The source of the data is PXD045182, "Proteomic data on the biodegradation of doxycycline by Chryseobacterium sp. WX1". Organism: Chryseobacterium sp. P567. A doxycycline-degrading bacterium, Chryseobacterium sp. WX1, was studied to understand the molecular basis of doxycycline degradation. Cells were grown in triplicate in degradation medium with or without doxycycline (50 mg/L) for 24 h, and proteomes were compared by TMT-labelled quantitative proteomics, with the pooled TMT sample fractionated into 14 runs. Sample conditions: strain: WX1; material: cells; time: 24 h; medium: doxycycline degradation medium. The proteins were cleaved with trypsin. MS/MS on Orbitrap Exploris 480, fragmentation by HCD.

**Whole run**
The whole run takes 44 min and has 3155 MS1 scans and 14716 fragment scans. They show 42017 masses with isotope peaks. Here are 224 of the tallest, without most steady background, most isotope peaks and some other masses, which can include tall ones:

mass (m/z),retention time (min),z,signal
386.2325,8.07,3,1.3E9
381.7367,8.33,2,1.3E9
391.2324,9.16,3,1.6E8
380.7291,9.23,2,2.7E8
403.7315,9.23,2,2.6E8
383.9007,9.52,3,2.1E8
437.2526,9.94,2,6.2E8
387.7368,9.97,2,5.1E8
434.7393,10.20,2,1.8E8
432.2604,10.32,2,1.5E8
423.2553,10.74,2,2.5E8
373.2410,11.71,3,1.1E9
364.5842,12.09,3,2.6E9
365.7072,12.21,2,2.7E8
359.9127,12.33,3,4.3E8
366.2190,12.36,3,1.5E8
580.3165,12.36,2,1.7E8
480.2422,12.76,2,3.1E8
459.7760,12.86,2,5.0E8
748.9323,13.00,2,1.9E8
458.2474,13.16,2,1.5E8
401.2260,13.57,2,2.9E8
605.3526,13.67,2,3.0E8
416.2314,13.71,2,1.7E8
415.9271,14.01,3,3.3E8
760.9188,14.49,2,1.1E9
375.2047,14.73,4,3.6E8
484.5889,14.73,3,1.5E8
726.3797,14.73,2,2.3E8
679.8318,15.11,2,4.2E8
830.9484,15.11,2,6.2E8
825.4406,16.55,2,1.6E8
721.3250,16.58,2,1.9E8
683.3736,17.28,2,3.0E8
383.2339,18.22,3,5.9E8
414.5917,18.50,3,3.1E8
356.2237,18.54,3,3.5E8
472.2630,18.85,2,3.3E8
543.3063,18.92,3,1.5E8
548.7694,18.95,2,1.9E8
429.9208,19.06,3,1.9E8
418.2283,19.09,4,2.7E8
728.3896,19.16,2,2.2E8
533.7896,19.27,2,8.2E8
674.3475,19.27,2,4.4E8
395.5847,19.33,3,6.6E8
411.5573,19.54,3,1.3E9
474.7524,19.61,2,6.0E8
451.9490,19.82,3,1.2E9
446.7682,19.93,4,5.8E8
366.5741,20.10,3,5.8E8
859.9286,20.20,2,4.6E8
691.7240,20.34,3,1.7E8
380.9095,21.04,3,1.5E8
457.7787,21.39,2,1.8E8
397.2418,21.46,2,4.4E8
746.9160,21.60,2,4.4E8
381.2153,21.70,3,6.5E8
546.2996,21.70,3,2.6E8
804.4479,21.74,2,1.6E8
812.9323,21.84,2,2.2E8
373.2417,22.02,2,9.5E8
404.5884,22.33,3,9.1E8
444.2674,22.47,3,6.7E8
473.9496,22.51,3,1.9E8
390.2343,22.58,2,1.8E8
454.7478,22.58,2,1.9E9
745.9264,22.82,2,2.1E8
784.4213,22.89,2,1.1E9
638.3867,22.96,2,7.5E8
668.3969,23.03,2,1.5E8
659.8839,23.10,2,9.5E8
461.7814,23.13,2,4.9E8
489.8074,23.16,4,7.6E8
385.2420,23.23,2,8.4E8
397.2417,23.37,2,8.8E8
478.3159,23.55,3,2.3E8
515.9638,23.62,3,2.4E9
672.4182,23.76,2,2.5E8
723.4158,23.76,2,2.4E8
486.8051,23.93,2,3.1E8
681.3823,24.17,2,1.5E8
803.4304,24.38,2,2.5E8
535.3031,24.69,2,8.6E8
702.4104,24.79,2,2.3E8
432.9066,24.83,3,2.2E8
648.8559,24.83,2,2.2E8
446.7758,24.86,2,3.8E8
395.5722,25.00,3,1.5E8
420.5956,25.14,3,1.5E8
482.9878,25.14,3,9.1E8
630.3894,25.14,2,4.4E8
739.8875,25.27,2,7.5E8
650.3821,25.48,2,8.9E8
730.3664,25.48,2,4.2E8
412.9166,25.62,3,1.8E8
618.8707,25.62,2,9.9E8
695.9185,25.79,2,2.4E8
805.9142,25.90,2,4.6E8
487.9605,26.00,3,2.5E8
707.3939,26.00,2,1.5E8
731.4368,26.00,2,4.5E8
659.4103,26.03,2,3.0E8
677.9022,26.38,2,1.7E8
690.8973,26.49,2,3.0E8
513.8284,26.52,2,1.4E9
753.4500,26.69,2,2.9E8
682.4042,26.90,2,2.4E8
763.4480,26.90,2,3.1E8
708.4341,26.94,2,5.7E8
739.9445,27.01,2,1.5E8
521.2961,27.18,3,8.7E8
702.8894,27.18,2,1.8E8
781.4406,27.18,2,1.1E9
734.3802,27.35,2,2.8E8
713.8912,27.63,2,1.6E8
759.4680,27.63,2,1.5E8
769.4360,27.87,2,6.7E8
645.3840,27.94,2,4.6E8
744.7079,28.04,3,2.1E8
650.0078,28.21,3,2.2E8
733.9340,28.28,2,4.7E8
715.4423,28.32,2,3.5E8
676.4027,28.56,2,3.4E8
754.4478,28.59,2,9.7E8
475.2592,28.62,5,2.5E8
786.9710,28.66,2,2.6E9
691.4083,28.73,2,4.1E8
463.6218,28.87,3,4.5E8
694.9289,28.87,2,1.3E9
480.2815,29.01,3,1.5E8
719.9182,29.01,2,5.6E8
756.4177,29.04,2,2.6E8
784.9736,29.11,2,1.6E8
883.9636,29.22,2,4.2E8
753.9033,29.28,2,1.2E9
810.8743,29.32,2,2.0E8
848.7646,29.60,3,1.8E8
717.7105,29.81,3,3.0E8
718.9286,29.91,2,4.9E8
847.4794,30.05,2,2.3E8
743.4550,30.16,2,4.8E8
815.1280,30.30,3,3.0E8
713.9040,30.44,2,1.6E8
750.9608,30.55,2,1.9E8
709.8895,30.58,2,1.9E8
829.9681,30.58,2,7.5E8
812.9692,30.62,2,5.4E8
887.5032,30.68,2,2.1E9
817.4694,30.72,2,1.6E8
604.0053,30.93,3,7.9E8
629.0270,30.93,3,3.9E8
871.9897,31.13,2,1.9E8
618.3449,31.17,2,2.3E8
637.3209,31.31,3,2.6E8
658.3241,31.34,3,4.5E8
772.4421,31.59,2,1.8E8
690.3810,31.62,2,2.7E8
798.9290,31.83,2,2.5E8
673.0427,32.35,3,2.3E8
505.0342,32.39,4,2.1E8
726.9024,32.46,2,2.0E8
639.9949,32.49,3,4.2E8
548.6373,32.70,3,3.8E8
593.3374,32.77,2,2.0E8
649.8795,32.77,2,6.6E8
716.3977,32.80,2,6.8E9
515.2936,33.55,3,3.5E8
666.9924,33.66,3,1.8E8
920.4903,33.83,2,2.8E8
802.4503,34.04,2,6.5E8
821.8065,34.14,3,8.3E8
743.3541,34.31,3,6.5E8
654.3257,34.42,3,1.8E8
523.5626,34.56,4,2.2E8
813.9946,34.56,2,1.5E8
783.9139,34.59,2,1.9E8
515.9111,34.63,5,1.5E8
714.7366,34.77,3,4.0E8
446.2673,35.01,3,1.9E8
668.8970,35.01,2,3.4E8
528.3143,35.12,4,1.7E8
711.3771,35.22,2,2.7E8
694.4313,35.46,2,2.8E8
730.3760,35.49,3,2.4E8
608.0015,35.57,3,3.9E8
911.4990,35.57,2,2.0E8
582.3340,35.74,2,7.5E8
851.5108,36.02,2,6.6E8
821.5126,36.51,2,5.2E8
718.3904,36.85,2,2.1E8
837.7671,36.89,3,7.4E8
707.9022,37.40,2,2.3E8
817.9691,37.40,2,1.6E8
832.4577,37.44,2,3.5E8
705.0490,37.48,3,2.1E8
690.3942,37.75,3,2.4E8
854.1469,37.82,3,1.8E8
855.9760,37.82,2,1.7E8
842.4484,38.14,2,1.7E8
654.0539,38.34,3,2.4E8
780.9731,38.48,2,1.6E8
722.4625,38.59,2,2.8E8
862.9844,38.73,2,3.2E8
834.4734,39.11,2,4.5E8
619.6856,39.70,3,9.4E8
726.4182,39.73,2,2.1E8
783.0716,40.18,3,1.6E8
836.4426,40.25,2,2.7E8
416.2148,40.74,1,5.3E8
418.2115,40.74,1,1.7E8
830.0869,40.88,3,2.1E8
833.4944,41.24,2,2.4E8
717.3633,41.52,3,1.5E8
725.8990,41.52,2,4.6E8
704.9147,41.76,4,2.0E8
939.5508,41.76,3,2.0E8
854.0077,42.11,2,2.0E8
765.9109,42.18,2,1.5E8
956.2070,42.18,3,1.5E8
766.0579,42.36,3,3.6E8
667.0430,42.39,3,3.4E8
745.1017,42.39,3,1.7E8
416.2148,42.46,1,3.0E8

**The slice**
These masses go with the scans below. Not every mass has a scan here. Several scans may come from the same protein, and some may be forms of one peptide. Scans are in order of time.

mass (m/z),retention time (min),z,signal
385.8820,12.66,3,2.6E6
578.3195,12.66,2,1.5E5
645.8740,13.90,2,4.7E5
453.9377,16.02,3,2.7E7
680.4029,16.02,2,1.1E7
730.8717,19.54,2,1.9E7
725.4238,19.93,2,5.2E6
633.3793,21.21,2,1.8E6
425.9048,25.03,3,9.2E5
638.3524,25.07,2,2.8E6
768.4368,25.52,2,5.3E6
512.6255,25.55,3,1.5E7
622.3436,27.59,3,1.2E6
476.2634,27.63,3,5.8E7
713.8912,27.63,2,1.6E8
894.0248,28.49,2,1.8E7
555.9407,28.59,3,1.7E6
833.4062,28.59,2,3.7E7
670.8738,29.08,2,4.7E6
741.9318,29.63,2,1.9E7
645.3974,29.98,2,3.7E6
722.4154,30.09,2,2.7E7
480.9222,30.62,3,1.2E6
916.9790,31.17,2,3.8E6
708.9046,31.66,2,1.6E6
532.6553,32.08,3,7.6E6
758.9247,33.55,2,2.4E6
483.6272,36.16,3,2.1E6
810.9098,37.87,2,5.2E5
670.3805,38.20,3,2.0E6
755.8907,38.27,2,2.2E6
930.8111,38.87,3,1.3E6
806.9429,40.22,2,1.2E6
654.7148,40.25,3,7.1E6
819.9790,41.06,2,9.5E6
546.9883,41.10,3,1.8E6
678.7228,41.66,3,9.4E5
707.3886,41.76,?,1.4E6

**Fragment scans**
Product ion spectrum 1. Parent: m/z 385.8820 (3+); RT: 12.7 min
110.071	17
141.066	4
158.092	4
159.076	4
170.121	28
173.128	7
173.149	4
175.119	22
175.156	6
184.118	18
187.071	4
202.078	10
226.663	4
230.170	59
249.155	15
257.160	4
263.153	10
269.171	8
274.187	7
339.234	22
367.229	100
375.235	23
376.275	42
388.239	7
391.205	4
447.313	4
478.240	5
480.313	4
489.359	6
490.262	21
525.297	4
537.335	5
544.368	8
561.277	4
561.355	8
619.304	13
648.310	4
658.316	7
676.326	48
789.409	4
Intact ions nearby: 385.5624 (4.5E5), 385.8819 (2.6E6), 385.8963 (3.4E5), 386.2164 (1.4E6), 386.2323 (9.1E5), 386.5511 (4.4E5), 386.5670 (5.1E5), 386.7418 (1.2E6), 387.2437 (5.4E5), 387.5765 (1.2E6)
Peptide: [+229.1629]-HIGEDTVR
P(correct): 0.99
Annotation:
- Imm-H, 110.071
- y1-17, 158.092
- internal GE-28, 159.076
- y1, 175.119
- b1^2, 184.118
- internal GE, 187.071
- tag ion, 230.170
- y2-17, 257.160
- b3^2, 269.171
- y2, 274.187
- a1, 339.234
- b1, 367.229
- y3, 375.235
- b5^2, 391.205
- b2, 480.313
- y4, 490.262
- b3, 537.335
- y5, 619.304
- y6-18, 658.316
- y6, 676.326
- y7, 789.409

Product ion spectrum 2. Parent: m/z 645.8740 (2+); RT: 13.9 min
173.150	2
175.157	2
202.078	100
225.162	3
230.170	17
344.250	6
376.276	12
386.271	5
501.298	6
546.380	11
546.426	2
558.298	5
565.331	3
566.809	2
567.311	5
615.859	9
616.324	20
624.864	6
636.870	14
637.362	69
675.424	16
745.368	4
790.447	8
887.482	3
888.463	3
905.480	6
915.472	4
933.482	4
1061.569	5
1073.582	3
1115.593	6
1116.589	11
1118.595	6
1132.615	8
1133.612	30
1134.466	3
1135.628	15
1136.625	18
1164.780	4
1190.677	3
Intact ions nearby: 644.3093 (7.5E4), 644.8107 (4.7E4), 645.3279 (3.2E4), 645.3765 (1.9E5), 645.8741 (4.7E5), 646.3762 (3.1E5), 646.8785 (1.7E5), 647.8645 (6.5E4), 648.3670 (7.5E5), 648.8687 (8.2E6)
Peptide: [+229.1629]-RDDEGLK[+229.1629]
P(correct): 0.30
Runners-up: [+229.1629]-RDDEGIK[+229.1629] [0.30]
I/L variants: identical fragment masses.
Annotation, taking the likeliest candidate:
- tag ion, 230.170
- y1, 376.276
- b1, 386.271
- b2, 501.298
- y3, 546.380
- b3, 616.324
- p-18^2, 636.870
- p-17^2, 637.362
- y4, 675.424
- b4, 745.368
- y5, 790.447
- a6, 887.482
- y6, 905.480
- b6, 915.472

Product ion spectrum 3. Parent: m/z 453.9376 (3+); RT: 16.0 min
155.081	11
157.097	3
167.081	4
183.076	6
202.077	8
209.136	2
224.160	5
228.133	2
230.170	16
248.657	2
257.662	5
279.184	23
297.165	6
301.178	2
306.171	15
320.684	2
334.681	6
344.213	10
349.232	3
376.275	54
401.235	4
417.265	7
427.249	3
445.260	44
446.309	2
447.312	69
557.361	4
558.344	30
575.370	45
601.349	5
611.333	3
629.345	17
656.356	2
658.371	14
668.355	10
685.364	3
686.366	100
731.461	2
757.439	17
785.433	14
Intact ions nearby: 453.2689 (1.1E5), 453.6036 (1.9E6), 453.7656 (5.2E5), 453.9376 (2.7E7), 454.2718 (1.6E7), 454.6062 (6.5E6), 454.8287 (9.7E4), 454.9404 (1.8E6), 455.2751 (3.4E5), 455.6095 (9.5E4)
Peptide: [+229.1629]-NTPSGVQAK[+229.1629]
P(correct): 0.99
Annotation:
- internal GV, 157.097
- y2^2, 224.160
- internal VQ, 228.133
- tag ion, 230.170
- b1, 344.213
- y1, 376.275
- y6-17^2, 401.235
- a2, 417.265
- b2-18, 427.249
- b2, 445.260
- y2, 447.312
- y3-18, 557.361
- y3-17, 558.344
- y3, 575.370
- a4, 601.349
- b4-18, 611.333
- b4, 629.345
- a5, 658.371
- b5-18, 668.355
- b5, 686.366
- y5, 731.461
- a6, 757.439
- b6, 785.433

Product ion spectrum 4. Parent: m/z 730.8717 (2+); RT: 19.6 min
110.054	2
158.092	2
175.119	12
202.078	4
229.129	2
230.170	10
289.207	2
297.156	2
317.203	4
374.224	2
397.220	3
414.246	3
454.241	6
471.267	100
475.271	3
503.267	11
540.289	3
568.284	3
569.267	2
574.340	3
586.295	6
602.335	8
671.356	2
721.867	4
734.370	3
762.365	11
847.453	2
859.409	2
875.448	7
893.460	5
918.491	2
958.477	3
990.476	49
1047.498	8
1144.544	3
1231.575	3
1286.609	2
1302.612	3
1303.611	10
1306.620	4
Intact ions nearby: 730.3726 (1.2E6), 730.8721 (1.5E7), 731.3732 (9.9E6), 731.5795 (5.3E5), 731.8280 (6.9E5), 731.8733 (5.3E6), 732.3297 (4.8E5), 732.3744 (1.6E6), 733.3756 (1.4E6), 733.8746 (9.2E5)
Peptide: [+229.1629]-SGEVC[+57.0215]LN[+0.9840]GPAAR
P(correct): 0.99
Annotation:
- y1-17, 158.092
- y1, 175.119
- y2-17, 229.129
- tag ion, 230.170
- a1, 289.207
- internal GPAA, 297.156
- b1, 317.203
- b2, 374.224
- y4-17, 397.220
- y4, 414.246
- y5-17, 454.241
- y5, 471.267
- a3, 475.271
- b3, 503.267
- y6-17, 569.267
- a4, 574.340
- y6, 586.295
- b4, 602.335
- p-18^2, 721.867
- a5, 734.370
- b5, 762.365
- a6, 847.453
- y8, 859.409
- b6, 875.448
- y9, 958.477
- b7, 990.476
- b8, 1047.498
- b9, 1144.544

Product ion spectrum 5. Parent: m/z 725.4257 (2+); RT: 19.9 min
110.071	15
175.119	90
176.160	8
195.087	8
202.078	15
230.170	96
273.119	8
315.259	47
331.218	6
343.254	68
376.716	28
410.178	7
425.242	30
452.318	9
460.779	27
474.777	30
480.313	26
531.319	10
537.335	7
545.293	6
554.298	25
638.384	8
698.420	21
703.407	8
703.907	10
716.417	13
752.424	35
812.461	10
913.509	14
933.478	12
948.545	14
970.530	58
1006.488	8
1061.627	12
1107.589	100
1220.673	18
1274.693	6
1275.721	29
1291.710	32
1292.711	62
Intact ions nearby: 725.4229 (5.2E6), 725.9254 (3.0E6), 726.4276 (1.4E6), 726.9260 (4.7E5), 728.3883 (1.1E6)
Peptide: [+229.1629]-IHGTNPVIVDR
P(correct): 0.99
Annotation:
- Imm-H, 110.071
- y1, 175.119
- internal HG, 195.087
- tag ion, 230.170
- y2-17, 273.119
- a1, 315.259
- b1, 343.254
- b5^2, 376.716
- internal HGTN, 410.178
- b6^2, 425.242
- a2, 452.318
- b7^2, 474.777
- b2, 480.313
- b8^2, 531.319
- b3, 537.335
- y10-18^2, 545.293
- y10^2, 554.298
- b4, 638.384
- y6, 698.420
- p-18^2, 716.417
- b5, 752.424
- y7, 812.461
- y8, 913.509
- b7, 948.545
- y9, 970.530
- b8, 1061.627
- y10, 1107.589
- b10, 1275.721

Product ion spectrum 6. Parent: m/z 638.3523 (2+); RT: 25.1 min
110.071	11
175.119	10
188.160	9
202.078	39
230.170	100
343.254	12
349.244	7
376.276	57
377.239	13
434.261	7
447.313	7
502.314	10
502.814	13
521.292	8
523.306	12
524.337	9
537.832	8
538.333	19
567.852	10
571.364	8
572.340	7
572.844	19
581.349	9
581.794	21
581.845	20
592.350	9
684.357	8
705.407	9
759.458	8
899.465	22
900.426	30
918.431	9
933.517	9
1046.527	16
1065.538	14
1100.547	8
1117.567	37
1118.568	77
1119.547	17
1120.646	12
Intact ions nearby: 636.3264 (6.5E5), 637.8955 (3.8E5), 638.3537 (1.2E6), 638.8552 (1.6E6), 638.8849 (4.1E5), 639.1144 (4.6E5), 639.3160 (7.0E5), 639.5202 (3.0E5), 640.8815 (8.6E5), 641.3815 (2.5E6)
Peptide: [+229.1629]-FGSYTDK[+229.1629]
P(correct): 0.95
Annotation:
- tag ion, 230.170
- a1, 349.244
- y1, 376.276
- b1, 377.239
- b2, 434.261
- b3, 521.292
- y3, 592.350
- b4, 684.357
- y6, 899.465
- b6, 900.426

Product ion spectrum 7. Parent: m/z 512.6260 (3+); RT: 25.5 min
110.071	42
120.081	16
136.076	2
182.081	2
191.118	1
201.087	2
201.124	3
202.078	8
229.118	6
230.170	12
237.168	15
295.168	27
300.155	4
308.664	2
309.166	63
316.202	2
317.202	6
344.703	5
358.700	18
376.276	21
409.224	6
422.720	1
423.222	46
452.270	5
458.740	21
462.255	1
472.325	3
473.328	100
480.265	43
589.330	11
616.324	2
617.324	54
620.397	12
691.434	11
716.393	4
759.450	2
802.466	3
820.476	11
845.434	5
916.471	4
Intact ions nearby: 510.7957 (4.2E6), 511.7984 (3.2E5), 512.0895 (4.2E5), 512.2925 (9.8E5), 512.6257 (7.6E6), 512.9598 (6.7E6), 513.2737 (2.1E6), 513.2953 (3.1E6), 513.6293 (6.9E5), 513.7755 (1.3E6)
Peptide: [+229.1629]-SYHVEAFPK[+229.1629]
P(correct): 0.99
Annotation:
- Imm-H, 110.071
- Imm-F, 120.081
- Imm-Y, 136.076
- internal EA, 201.087
- internal VE-28, 201.124
- internal VE, 229.118
- tag ion, 230.170
- y2^2, 237.168
- internal VEA, 300.155
- b3^2, 309.166
- b1, 317.202
- b4^2, 358.700
- y1, 376.276
- b5^2, 423.222
- a2, 452.270
- b6^2, 458.740
- b2-18, 462.255
- y2, 473.328
- b2, 480.265
- a3, 589.330
- b3, 617.324
- y3, 620.397
- y4, 691.434
- b4, 716.393
- y5-18, 802.466
- y5, 820.476
- b5, 845.434
- b6, 916.471

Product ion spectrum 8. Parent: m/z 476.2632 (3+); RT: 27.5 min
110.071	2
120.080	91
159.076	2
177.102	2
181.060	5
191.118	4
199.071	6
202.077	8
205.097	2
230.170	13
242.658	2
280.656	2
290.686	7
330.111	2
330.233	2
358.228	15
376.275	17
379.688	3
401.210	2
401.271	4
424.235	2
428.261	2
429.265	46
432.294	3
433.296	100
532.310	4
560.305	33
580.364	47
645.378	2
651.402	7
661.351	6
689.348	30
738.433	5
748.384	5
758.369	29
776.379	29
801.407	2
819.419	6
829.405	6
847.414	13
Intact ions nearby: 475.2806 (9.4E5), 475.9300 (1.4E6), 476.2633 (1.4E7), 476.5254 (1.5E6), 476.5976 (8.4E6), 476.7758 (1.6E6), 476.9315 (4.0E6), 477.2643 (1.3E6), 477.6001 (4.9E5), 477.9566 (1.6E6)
Peptide: [+229.1629]-QAMESAFGK[+229.1629]
P(correct): 0.99
Annotation:
- Imm-F, 120.080
- internal SA, 159.076
- internal FG-28, 177.102
- internal FG, 205.097
- tag ion, 230.170
- y3^2, 290.686
- a1, 330.233
- b1, 358.228
- y1, 376.275
- a2, 401.271
- b2, 429.265
- y2, 433.296
- a3, 532.310
- b3, 560.305
- y3, 580.364
- y4, 651.402
- a4, 661.351
- b4, 689.348
- y5, 738.433
- a5, 748.384
- b5-18, 758.369
- b5, 776.379
- a6, 819.419
- b6-18, 829.405
- b6, 847.414

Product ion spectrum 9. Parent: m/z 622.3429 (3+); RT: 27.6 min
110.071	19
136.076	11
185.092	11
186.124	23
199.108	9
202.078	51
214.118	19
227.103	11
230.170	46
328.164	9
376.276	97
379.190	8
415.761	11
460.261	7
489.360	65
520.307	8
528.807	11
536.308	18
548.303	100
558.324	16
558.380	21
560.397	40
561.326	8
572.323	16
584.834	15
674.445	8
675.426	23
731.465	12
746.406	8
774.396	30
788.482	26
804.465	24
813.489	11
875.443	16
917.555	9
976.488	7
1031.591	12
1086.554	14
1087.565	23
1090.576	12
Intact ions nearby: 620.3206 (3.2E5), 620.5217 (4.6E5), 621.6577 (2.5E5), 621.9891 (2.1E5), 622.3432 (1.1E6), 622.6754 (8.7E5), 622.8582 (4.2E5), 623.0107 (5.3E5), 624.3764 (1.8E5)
Peptide: [+229.1629]-FGNPETTTGGNALK[+229.1629]
P(correct): 0.99
Annotation:
- internal PE-28, 199.108
- internal PE, 227.103
- tag ion, 230.170
- y1, 376.276
- y2, 489.360
- a3, 520.307
- b3, 548.303
- y3, 560.397
- y4, 674.445
- y5, 731.465
- a5, 746.406
- b5, 774.396
- y6, 788.482
- b6, 875.443
- b7, 976.488

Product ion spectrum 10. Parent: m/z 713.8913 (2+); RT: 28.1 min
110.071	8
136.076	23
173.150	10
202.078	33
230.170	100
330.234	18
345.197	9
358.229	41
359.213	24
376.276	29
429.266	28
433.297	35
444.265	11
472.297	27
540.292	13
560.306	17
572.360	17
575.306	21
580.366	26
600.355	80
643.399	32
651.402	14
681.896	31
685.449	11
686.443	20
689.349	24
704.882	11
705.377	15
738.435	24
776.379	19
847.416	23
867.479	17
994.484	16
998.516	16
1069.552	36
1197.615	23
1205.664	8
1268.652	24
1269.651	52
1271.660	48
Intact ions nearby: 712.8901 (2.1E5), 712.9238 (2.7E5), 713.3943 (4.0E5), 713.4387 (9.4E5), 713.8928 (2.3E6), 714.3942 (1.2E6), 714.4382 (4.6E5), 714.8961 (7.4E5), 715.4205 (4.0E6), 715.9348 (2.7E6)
The same neutral mass as scan 8, at another charge. The peaks in common include scan 8's b4, b5, b6, y1, y2, y3, y4 and y5.
Peptide: [+229.1629]-QAMESAFGK[+229.1629]
P(correct): 0.99
Annotation:
- tag ion, 230.170
- a1, 330.234
- b1, 358.229
- y1, 376.276
- b2, 429.266
- y2, 433.297
- b3, 560.306
- y3, 580.366
- y4, 651.402
- b4, 689.349
- p-18^2, 704.882
- p-17^2, 705.377
- y5, 738.435
- b5, 776.379
- b6, 847.416
- y6, 867.479
- b7, 994.484
- y7, 998.516
- y8, 1069.552

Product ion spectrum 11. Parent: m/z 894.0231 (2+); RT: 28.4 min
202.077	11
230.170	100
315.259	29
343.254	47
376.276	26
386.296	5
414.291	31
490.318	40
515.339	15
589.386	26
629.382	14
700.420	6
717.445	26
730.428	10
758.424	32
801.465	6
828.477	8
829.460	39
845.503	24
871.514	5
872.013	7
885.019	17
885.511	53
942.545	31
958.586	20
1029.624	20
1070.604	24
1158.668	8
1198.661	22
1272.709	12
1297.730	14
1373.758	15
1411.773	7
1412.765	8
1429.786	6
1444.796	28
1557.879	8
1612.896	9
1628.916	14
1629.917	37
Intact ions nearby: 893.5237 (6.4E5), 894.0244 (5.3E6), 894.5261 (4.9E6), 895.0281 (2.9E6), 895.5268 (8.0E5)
Peptide: [+229.1629]-IATNEALQQVNK[+229.1629]
P(correct): 0.99
Annotation:
- tag ion, 230.170
- a1, 315.259
- b1, 343.254
- y1, 376.276
- a2, 386.296
- b2, 414.291
- y2, 490.318
- b3, 515.339
- y3, 589.386
- b4, 629.382
- y4-17, 700.420
- y4, 717.445
- a5, 730.428
- b5, 758.424
- a6, 801.465
- y5-17, 828.477
- b6, 829.460
- y5, 845.503
- p-18^2, 885.019
- p-17^2, 885.511
- b7, 942.545
- y6, 958.586
- y7, 1029.624
- b8, 1070.604
- y8, 1158.668
- b9, 1198.661
- y9, 1272.709
- b10, 1297.730
- y10, 1373.758
- b11, 1411.773
- b11 M+1, 1412.765
- y11, 1444.796

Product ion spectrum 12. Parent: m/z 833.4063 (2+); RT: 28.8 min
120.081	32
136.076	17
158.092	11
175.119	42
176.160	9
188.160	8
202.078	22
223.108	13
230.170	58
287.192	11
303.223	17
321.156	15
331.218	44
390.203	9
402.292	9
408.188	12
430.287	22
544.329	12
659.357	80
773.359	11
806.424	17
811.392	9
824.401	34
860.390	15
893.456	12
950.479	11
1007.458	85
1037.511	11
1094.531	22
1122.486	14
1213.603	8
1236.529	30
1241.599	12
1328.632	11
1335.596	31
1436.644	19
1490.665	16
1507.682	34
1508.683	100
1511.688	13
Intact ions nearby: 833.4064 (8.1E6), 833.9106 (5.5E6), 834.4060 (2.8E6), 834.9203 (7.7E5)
Peptide: [+229.1629]-TVNDFSGSGFSYR
P(correct): 0.99
Annotation:
- Imm-F, 120.081
- Imm-Y, 136.076
- y1-17, 158.092
- y1, 175.119
- tag ion, 230.170
- a1, 303.223
- y2-17, 321.156
- b1, 331.218
- a2, 402.292
- y3-17, 408.188
- b2, 430.287
- b3, 544.329
- b4, 659.357
- y7, 773.359
- b5, 806.424
- p-18^2, 824.401
- y8, 860.390
- b6, 893.456
- b7, 950.479
- y9, 1007.458
- b8, 1037.511
- b9, 1094.531
- y10, 1122.486
- a10, 1213.603
- y11, 1236.529
- b10, 1241.599
- b11, 1328.632
- y12, 1335.596

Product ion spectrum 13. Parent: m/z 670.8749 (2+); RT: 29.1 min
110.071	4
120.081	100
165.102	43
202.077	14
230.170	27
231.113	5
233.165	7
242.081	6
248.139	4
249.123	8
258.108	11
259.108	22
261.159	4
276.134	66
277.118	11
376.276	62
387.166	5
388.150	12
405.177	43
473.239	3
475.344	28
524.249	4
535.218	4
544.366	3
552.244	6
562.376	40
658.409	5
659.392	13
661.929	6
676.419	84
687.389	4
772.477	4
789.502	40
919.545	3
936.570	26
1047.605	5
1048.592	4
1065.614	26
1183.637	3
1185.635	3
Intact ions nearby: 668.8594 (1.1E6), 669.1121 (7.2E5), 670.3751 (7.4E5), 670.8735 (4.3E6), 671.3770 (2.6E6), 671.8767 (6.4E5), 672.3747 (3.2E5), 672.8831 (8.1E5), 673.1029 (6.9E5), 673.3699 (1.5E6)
Peptide: FQEFINSVK[+229.1629]
P(correct): 0.99
Annotation:
- Imm-F, 120.081
- tag ion, 230.170
- internal FI-28, 233.165
- a2, 248.139
- internal EF-28, 249.123
- internal QE, 258.108
- b2-17, 259.108
- internal FI, 261.159
- b2, 276.134
- internal EF, 277.118
- y1, 376.276
- b3-18, 387.166
- b3-17, 388.150
- b3, 405.177
- y2, 475.344
- a4, 524.249
- b4-17, 535.218
- y3-18, 544.366
- b4, 552.244
- y3, 562.376
- y4-18, 658.409
- y4-17, 659.392
- y4, 676.419
- y5-17, 772.477
- y5, 789.502
- y6-17, 919.545
- y6, 936.570
- y7-18, 1047.605
- y7-17, 1048.592
- y7, 1065.614

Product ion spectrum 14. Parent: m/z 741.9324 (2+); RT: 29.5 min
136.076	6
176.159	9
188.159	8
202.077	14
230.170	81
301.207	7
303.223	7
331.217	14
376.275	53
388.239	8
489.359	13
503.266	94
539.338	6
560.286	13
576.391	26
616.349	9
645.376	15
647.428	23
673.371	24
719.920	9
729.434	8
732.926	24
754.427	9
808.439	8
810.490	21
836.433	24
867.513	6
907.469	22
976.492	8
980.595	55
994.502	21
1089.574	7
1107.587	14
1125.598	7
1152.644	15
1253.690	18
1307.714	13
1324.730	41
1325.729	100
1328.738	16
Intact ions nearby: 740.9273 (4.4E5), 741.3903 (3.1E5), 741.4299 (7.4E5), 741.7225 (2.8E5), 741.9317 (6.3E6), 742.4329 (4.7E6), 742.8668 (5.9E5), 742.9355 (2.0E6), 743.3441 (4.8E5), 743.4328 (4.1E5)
Peptide: [+229.1629]-TGDGLYASIK[+229.1629]
P(correct): 0.99
Annotation:
- Imm-Y, 136.076
- tag ion, 230.170
- a1, 303.223
- b1, 331.217
- y1, 376.275
- b2, 388.239
- y2, 489.359
- b3, 503.266
- b4, 560.286
- y3, 576.391
- a5, 645.376
- y4, 647.428
- b5, 673.371
- p-18^2, 732.926
- a6, 808.439
- y5, 810.490
- b6, 836.433
- b7, 907.469
- b8-18, 976.492
- y7, 980.595
- b8, 994.502
- b9-18, 1089.574
- b9, 1107.587
- y9, 1152.644

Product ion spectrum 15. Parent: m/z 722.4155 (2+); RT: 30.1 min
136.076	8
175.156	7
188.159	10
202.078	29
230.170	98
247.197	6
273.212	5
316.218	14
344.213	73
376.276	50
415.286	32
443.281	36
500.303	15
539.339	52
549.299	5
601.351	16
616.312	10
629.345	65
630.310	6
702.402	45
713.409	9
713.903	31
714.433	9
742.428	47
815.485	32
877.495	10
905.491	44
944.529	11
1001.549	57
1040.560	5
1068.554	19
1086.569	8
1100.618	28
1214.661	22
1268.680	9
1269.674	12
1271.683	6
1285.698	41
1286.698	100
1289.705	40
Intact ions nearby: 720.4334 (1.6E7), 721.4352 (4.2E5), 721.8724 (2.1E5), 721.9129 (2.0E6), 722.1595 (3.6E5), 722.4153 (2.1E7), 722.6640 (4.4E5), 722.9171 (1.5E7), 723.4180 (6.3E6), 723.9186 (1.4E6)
Peptide: [+229.1629]-NVGELYYK[+229.1629]
P(correct): 0.99
Annotation:
- Imm-Y, 136.076
- tag ion, 230.170
- a1, 316.218
- b1, 344.213
- y1, 376.276
- a2, 415.286
- b2, 443.281
- b3, 500.303
- y2, 539.339
- a4, 601.351
- b4, 629.345
- y3, 702.402
- p-18^2, 713.409
- p-17^2, 713.903
- a5, 714.433
- b5, 742.428
- y4, 815.485
- a6, 877.495
- b6, 905.491
- y5, 944.529
- y6, 1001.549
- a7, 1040.560
- b7, 1068.554
- y7, 1100.618

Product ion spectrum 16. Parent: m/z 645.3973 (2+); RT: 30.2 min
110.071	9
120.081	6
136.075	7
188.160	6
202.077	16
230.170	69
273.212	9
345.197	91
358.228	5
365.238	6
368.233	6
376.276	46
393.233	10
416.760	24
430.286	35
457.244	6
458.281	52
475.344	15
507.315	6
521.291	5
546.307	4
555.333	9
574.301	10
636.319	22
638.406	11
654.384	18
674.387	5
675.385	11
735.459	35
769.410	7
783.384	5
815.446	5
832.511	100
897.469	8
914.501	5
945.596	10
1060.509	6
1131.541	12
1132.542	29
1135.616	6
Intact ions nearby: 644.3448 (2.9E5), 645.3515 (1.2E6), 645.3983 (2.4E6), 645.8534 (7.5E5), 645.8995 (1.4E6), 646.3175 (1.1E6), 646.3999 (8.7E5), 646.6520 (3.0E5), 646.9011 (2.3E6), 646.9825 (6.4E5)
Peptide: [+229.1629]-DIPPYVK[+229.1629]
P(correct): 0.99
Annotation:
- Imm-Y, 136.075
- tag ion, 230.170
- b1, 345.197
- y4^2, 368.233
- y1, 376.276
- y5^2, 416.760
- a2, 430.286
- internal PPYV, 457.244
- b2, 458.281
- y2, 475.344
- b3, 555.333
- y3, 638.406
- y4, 735.459
- b5, 815.446
- y5, 832.511
- y6, 945.596

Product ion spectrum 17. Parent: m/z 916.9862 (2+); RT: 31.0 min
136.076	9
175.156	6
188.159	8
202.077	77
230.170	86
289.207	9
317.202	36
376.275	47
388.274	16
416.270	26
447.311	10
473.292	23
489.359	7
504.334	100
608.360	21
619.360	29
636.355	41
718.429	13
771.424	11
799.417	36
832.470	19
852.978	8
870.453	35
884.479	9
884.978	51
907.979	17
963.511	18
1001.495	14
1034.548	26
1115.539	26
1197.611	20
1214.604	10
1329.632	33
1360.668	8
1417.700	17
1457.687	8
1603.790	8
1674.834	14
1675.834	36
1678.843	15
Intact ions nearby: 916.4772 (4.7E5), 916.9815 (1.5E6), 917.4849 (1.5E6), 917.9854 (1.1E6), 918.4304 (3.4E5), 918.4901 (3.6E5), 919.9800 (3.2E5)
Peptide: [+229.1629]-SVGYYAMNVN[+0.9840]GAK[+229.1629]
P(correct): 0.99
Annotation:
- Imm-Y, 136.076
- tag ion, 230.170
- a1, 289.207
- b1, 317.202
- y1, 376.275
- a2, 388.274
- b2, 416.270
- y2, 447.311
- b3, 473.292
- y3, 504.334
- a4, 608.360
- y4, 619.360
- b4, 636.355
- y5, 718.429
- a5, 771.424
- b5, 799.417
- y6, 832.470
- b6, 870.453
- p-18^2, 907.979
- y7, 963.511
- b7, 1001.495
- y8, 1034.548
- b8, 1115.539
- y9, 1197.611
- b9, 1214.604
- b10, 1329.632
- y10, 1360.668
- y11, 1417.700
- b12, 1457.687

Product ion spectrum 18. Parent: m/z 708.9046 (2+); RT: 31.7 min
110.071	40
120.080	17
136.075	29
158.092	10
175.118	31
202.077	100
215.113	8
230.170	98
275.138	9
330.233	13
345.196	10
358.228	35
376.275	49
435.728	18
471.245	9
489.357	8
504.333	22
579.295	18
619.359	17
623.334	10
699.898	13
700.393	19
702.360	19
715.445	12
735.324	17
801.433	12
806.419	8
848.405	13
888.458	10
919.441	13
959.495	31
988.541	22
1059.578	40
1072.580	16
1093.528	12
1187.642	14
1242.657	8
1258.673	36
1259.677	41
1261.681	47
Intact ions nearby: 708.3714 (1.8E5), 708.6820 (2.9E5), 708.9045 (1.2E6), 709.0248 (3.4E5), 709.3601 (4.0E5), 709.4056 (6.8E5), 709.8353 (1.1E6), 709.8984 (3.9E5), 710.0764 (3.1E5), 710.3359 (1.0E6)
Peptide: [+229.1629]-QAGSEVSALLGR
P(correct): 0.99
Annotation:
- y1-17, 158.092
- y1, 175.118
- y2-17, 215.113
- tag ion, 230.170
- a1, 330.233
- b1, 358.228
- p-18^2, 699.898
- p-17^2, 700.393
- b5, 702.360
- y7, 715.445
- b6, 801.433
- b7, 888.458
- b8, 959.495
- y10, 988.541
- y11, 1059.578
- b9, 1072.580

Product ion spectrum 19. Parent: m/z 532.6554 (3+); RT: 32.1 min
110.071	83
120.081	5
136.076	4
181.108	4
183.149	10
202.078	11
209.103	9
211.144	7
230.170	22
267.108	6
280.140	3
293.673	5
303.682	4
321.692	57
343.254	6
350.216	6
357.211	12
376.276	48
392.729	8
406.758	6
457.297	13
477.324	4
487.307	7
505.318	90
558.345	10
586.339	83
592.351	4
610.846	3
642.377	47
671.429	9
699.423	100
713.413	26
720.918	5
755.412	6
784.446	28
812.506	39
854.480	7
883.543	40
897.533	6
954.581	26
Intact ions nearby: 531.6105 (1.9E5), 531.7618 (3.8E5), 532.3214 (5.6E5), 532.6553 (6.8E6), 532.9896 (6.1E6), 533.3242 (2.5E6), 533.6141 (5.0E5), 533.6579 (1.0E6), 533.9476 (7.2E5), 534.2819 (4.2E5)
Peptide: [+229.1629]-LNELLAAHEK[+229.1629]
P(correct): 0.50
Runners-up: [+229.1629]-LNELIAAHEK[+229.1629] [0.50]
I/L variants: identical fragment masses.
Annotation, taking the likeliest candidate:
- Imm-H, 110.071
- internal AH-28, 181.108
- internal AH, 209.103
- tag ion, 230.170
- internal HE, 267.108
- internal AAH, 280.140
- y3^2, 321.692
- b1, 343.254
- y4^2, 357.211
- y1, 376.276
- y5^2, 392.729
- b2, 457.297
- y2-18, 487.307
- y2, 505.318
- a3, 558.345
- b3, 586.339
- b9^2, 610.846
- y3, 642.377
- a4, 671.429
- b4, 699.423
- y4, 713.413
- y5, 784.446
- b5, 812.506
- b6, 883.543
- y6, 897.533
- b7, 954.581

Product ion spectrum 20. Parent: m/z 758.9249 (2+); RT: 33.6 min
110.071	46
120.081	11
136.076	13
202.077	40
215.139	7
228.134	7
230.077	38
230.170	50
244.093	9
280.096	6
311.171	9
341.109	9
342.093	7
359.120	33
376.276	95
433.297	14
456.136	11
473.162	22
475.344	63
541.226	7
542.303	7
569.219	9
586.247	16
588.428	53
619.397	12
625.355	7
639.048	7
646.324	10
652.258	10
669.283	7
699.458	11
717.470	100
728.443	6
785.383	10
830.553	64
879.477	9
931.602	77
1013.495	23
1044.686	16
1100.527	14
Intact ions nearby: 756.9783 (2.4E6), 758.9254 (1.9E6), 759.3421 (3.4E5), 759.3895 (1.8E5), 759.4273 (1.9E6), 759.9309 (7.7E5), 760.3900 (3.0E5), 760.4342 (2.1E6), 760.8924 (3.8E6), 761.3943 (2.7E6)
Peptide: NDENLTIELVK[+229.1629]
P(correct): 0.99
Annotation:
- internal LT, 215.139
- internal NL, 228.134
- b2, 230.077
- tag ion, 230.170
- internal EN, 244.093
- b3-18, 341.109
- b3-17, 342.093
- b3, 359.120
- y1, 376.276
- b4-17, 456.136
- b4, 473.162
- y2, 475.344
- b5-17, 569.219
- b5, 586.247
- y3, 588.428
- b6-18, 669.283
- y4-18, 699.458
- y4, 717.470
- y5, 830.553
- y6, 931.602
- y7, 1044.686

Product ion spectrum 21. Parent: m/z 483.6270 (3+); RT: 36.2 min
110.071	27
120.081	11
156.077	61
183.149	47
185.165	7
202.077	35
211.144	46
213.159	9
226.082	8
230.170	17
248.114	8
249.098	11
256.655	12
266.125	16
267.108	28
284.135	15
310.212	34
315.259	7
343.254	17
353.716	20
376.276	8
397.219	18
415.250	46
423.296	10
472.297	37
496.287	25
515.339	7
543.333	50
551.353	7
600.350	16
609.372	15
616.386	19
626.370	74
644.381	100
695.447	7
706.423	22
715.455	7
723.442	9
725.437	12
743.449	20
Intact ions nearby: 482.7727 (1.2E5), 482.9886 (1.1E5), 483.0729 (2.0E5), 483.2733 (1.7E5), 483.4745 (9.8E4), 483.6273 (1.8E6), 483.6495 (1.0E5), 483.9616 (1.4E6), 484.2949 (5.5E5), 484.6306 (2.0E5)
Peptide: [+229.1629]-IEATVPLVIQH
P(correct): 0.99
Annotation:
- Imm-H, 110.071
- y1, 156.077
- internal PL-28, 183.149
- internal LV-28, 185.165
- internal PL, 211.144
- internal LV, 213.159
- tag ion, 230.170
- y2-18, 266.125
- y2-17, 267.108
- y2, 284.135
- internal VPL, 310.212
- a1, 315.259
- b1, 343.254
- y6^2, 353.716
- y3, 397.219
- internal PLVI, 423.296
- b2, 472.297
- y4, 496.287
- a3, 515.339
- b3, 543.333
- internal PLVIQ, 551.353
- y5, 609.372
- a4, 616.386
- b4-18, 626.370
- b4, 644.381
- y6, 706.423
- a5, 715.455
- b5-18, 725.437
- b5, 743.449

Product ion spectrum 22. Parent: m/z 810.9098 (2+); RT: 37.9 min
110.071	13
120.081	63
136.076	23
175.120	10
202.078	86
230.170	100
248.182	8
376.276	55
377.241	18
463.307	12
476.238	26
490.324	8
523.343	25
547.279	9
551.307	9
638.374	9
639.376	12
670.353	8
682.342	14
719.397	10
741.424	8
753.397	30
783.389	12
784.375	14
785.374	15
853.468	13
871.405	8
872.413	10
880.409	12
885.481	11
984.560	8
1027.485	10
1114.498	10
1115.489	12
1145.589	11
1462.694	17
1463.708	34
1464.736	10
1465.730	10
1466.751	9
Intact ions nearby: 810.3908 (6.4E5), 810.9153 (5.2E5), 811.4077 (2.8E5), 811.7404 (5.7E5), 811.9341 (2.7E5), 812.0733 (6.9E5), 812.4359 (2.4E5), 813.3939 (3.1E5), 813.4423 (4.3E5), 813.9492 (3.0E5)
Peptide: [+229.1629]-MDAGFEFMSK[+229.1629]
P(correct): 0.99
Annotation:
- Imm-F, 120.081
- tag ion, 230.170
- y1, 376.276
- y2, 463.307
- b2, 476.238
- b3, 547.279
- y4, 741.424
- b6, 880.409
- b7, 1027.485
- y8, 1145.589

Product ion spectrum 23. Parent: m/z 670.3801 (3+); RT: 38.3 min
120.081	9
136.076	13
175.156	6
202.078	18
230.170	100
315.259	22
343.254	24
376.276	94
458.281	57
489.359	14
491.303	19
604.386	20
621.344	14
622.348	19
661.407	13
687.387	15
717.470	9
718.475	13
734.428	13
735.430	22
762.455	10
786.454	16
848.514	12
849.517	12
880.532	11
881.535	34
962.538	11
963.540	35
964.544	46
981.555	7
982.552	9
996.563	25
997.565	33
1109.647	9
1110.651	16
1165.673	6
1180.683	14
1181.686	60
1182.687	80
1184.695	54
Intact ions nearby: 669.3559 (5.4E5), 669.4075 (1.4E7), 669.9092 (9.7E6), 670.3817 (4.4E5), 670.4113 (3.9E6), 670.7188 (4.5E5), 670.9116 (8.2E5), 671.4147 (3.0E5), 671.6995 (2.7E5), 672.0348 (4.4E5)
Peptide: [+229.1629]-ELNTVLANYGTDLK[+229.1629]
P(correct): 0.90
Annotation:
- Imm-Y, 136.076
- tag ion, 230.170
- y1, 376.276
- y2, 489.359
- y3, 604.386
- b4, 687.387
- y5, 762.455
- b5, 786.454
- b6-18, 881.535

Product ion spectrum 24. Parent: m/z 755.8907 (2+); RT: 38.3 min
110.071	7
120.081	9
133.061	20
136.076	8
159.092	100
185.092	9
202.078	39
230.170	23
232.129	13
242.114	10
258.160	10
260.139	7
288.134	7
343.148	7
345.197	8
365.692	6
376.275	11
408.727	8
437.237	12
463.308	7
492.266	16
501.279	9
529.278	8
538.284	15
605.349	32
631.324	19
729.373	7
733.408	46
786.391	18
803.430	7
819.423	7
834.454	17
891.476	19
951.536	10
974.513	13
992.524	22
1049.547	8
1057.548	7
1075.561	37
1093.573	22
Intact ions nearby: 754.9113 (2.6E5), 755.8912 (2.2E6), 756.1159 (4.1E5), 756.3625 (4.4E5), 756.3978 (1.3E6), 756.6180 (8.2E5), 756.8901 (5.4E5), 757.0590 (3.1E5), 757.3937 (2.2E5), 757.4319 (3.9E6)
Peptide: [+229.1629]-DFLQTGTTWVN
P(correct): 0.99
Annotation:
- Imm-F, 120.081
- y1, 133.061
- Imm-W, 159.092
- tag ion, 230.170
- y2, 232.129
- internal TW-28, 260.139
- internal TW, 288.134
- b1, 345.197
- b2, 492.266
- b3, 605.349
- b4, 733.408
- b5, 834.454
- b6, 891.476
- b7-18, 974.513
- b7, 992.524
- b8-18, 1075.561
- b8, 1093.573

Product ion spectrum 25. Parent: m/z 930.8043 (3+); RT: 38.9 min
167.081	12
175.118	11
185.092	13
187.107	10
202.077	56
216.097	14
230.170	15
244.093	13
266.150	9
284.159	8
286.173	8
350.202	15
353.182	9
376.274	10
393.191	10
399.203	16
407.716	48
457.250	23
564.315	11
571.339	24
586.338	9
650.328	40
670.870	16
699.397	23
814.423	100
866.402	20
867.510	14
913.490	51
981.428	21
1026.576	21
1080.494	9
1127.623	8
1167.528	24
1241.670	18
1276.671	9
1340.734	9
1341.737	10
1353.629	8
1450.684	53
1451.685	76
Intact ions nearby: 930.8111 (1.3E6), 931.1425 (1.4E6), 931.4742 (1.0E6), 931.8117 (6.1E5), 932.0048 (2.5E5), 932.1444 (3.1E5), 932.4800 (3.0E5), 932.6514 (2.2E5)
Peptide: [+229.1629]-GGNLQDVLTNVPSVSVDTDGTVSMR
P(correct): 0.90
Annotation:
- internal PS-18, 167.081
- y1, 175.118
- internal PS, 185.092
- internal SV, 187.107
- internal TN, 216.097
- tag ion, 230.170
- internal QD, 244.093
- internal VPS-18, 266.150
- internal VPS, 284.159
- y3, 393.191
- b4, 571.339
- y6, 650.328
- b5, 699.397
- b6, 814.423
- y8, 866.402
- b7, 913.490
- y9, 981.428
- b8, 1026.576
- y10, 1080.494
- b9, 1127.623
- y11, 1167.528
- b10, 1241.670
- b11, 1340.734
- b11 M+1, 1341.737
- y13, 1353.629
- y14, 1450.684
- y14 M+1, 1451.685

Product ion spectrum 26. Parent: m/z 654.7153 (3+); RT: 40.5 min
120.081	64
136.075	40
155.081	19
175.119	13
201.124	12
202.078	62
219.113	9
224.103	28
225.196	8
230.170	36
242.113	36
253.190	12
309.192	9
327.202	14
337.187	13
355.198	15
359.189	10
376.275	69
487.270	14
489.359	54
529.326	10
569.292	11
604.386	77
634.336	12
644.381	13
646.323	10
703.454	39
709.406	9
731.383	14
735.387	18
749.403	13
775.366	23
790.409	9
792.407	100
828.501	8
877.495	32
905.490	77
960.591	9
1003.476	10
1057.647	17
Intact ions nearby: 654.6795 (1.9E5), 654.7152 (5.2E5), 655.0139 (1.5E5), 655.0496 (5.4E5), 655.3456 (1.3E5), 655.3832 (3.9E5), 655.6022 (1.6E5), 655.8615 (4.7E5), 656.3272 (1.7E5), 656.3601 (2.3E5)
Peptide: [+229.1629]-EQFTGIPGSLVDIK[+229.1629]
P(correct): 0.99
Annotation:
- Imm-F, 120.081
- internal PG, 155.081
- internal SL, 201.124
- internal PGS-18, 224.103
- tag ion, 230.170
- internal PGS, 242.113
- internal IPGS, 355.198
- y1, 376.275
- b2, 487.270
- y2, 489.359
- y8^2, 529.326
- internal PGSLVD, 569.292
- y3, 604.386
- b3, 634.336
- y4, 703.454
- b4, 735.387
- b5, 792.407
- a6, 877.495
- b6, 905.490
- y7, 960.591
- y8, 1057.647

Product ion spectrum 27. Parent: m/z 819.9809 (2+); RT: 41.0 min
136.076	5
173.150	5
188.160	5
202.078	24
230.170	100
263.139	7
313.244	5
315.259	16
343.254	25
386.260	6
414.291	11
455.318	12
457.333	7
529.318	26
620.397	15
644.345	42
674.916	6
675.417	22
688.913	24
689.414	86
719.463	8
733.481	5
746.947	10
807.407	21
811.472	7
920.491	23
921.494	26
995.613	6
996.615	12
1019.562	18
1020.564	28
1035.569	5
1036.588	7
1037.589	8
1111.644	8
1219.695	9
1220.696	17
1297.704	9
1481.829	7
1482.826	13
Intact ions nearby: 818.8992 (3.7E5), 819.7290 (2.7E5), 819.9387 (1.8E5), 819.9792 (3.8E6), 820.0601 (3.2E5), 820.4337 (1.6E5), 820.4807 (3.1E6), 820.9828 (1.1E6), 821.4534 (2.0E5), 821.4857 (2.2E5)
Peptide: [+229.1629]-LADDYLVK[+229.1629]PF
P(correct): 0.99
Annotation:
- Imm-Y, 136.076
- tag ion, 230.170
- y2, 263.139
- a1, 315.259
- b1, 343.254
- b2, 414.291
- b3, 529.318
- y3, 620.397
- b4, 644.345
- b8^2, 688.913
- y4, 719.463
- internal YLVK[+229.1629], 733.481
- b5, 807.407
- p-17^2, 811.472
- b6, 920.491
- b6 M+1, 921.494
- y6, 995.613
- b7, 1019.562

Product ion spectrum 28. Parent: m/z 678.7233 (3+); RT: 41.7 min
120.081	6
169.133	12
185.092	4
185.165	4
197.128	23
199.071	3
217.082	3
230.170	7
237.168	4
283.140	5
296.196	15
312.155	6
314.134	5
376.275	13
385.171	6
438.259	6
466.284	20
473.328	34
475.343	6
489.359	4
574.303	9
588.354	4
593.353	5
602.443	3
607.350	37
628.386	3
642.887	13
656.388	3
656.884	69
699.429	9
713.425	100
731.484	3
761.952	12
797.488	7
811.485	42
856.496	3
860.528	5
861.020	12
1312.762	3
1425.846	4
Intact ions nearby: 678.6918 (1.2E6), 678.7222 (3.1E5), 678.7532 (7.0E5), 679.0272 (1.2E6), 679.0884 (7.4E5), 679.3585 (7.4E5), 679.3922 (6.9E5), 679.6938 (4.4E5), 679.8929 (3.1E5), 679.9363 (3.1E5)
Peptide: [+229.1629]-VGEILDTAVDM[+15.9949]GIVK[+229.1629]
P(correct): 0.80
Runners-up: [+229.1629]-EGSSSIRLDEELIK[+229.1629] [0.10]
Different peptides fit this precursor.
Annotation, taking the likeliest candidate:
- tag ion, 230.170
- y1, 376.275
- y2, 475.343
- b4, 628.386
- b6, 856.496

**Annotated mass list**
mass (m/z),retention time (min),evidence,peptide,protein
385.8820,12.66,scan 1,[+229.1629]-HIGEDTVR,atpD
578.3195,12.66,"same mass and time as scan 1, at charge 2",[+229.1629]-HIGEDTVR,atpD
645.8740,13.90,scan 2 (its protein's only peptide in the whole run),[+229.1629]-RDDEGLK[+229.1629] (only a guess),"TonB-dependent receptor (A0A411DKL4), if the peptide is right (rests on one peptide)"
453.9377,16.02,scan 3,[+229.1629]-NTPSGVQAK[+229.1629],coaX
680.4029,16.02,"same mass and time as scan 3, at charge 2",[+229.1629]-NTPSGVQAK[+229.1629],coaX
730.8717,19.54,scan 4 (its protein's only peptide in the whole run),[+229.1629]-SGEVC[+57.0215]LN[+0.9840]GPAAR,panD (rests on one peptide)
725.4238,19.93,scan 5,[+229.1629]-IHGTNPVIVDR,coaX
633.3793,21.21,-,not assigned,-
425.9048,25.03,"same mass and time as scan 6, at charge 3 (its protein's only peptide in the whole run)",[+229.1629]-FGSYTDK[+229.1629],NAD(P)H-dependent oxidoreductase (A0A411DLQ3) (rests on one peptide)
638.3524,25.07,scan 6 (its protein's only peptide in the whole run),[+229.1629]-FGSYTDK[+229.1629],NAD(P)H-dependent oxidoreductase (A0A411DLQ3) (rests on one peptide)
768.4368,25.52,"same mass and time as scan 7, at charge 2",[+229.1629]-SYHVEAFPK[+229.1629],sppA
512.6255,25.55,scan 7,[+229.1629]-SYHVEAFPK[+229.1629],sppA
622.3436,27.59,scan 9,[+229.1629]-FGNPETTTGGNALK[+229.1629],recA
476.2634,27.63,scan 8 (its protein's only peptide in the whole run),[+229.1629]-QAMESAFGK[+229.1629],Dipeptidase (A0A411DI90) (rests on one peptide)
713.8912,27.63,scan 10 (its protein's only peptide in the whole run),[+229.1629]-QAMESAFGK[+229.1629],Dipeptidase (A0A411DI90) (rests on one peptide)
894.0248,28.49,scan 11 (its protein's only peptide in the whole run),[+229.1629]-IATNEALQQVNK[+229.1629],Sigma-70 family RNA polymerase sigma factor (A0AAD0Z1C3) (rests on one peptide)
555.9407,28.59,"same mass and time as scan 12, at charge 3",[+229.1629]-TVNDFSGSGFSYR,TonB-dependent receptor (A0A411DM21)
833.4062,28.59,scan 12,[+229.1629]-TVNDFSGSGFSYR,TonB-dependent receptor (A0A411DM21)
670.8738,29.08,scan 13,FQEFINSVK[+229.1629],DUF4836 family protein (A0A411DRQ7)
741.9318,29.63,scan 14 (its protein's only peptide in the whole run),[+229.1629]-TGDGLYASIK[+229.1629],Beta-ketoacyl synthase (A0A411DNW5) (rests on one peptide)
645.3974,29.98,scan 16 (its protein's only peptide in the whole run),[+229.1629]-DIPPYVK[+229.1629],Acyl-ACP--UDP-N-acetylglucosamine O-acyltransferase (A0A0N0ZTQ8) (rests on one peptide)
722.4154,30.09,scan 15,[+229.1629]-NVGELYYK[+229.1629],DUF4836 family protein (A0A411DRQ7)
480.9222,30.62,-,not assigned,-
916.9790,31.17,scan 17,[+229.1629]-SVGYYAMNVN[+0.9840]GAK[+229.1629],DUF4836 family protein (A0A411DRQ7)
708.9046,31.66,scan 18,[+229.1629]-QAGSEVSALLGR,atpD
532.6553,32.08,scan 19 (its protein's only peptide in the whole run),[+229.1629]-LNELLAAHEK[+229.1629] (I or L uncertain),Low affinity iron permease family protein (A0A1Z3W7C6) (rests on one peptide)
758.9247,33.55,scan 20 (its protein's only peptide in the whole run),NDENLTIELVK[+229.1629],coaBC (rests on one peptide)
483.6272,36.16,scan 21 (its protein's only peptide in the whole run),[+229.1629]-IEATVPLVIQH,SCP domain-containing protein (A0A411DQ95) (rests on one peptide)
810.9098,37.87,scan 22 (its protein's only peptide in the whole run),[+229.1629]-MDAGFEFMSK[+229.1629],xylA (rests on one peptide)
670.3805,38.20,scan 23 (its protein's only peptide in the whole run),[+229.1629]-ELNTVLANYGTDLK[+229.1629],TraB/GumN family protein (A0A411DP15) (rests on one peptide)
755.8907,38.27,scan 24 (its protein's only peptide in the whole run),[+229.1629]-DFLQTGTTWVN,SusC/RagA family TonB-linked outer membrane protein (A0A411DRF0) (rests on one peptide)
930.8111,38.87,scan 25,[+229.1629]-GGNLQDVLTNVPSVSVDTDGTVSMR,TonB-dependent receptor (A0A411DM21)
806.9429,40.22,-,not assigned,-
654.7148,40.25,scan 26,[+229.1629]-EQFTGIPGSLVDIK[+229.1629],atpD
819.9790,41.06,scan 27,[+229.1629]-LADDYLVK[+229.1629]PF,Response regulator transcription factor (A0A411DI53)
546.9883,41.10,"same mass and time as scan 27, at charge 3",[+229.1629]-LADDYLVK[+229.1629]PF,Response regulator transcription factor (A0A411DI53)
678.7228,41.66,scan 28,[+229.1629]-VGEILDTAVDM[+15.9949]GIVK[+229.1629] (uncertain),"recA, if the peptide is right"
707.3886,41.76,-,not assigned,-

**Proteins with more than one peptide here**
- Scans 1, 18 and 26: 3 peptides of ATP synthase subunit beta (atpD, A0A411DN17, Chryseobacterium indologenes). These scans cover residues 51-58, 287-298 and 446-459 of its 502 residues.
- Scans 3 and 5: 2 peptides of Type III pantothenate kinase (coaX, A0A411DRJ1, Chryseobacterium indologenes). These scans cover residues 81-100 of its 252 residues.
- Scans 12 and 25: 2 peptides of TonB-dependent receptor (EU348_09535, A0A411DM21, Chryseobacterium indologenes). These scans cover residues 160-184 and 722-734 of its 860 residues.
- Scans 13, 15 and 17: 3 peptides of DUF4836 family protein (EU348_18380, A0A411DRQ7, Chryseobacterium indologenes). These scans cover residues 109-117, 401-413 and 618-625 of its 672 residues.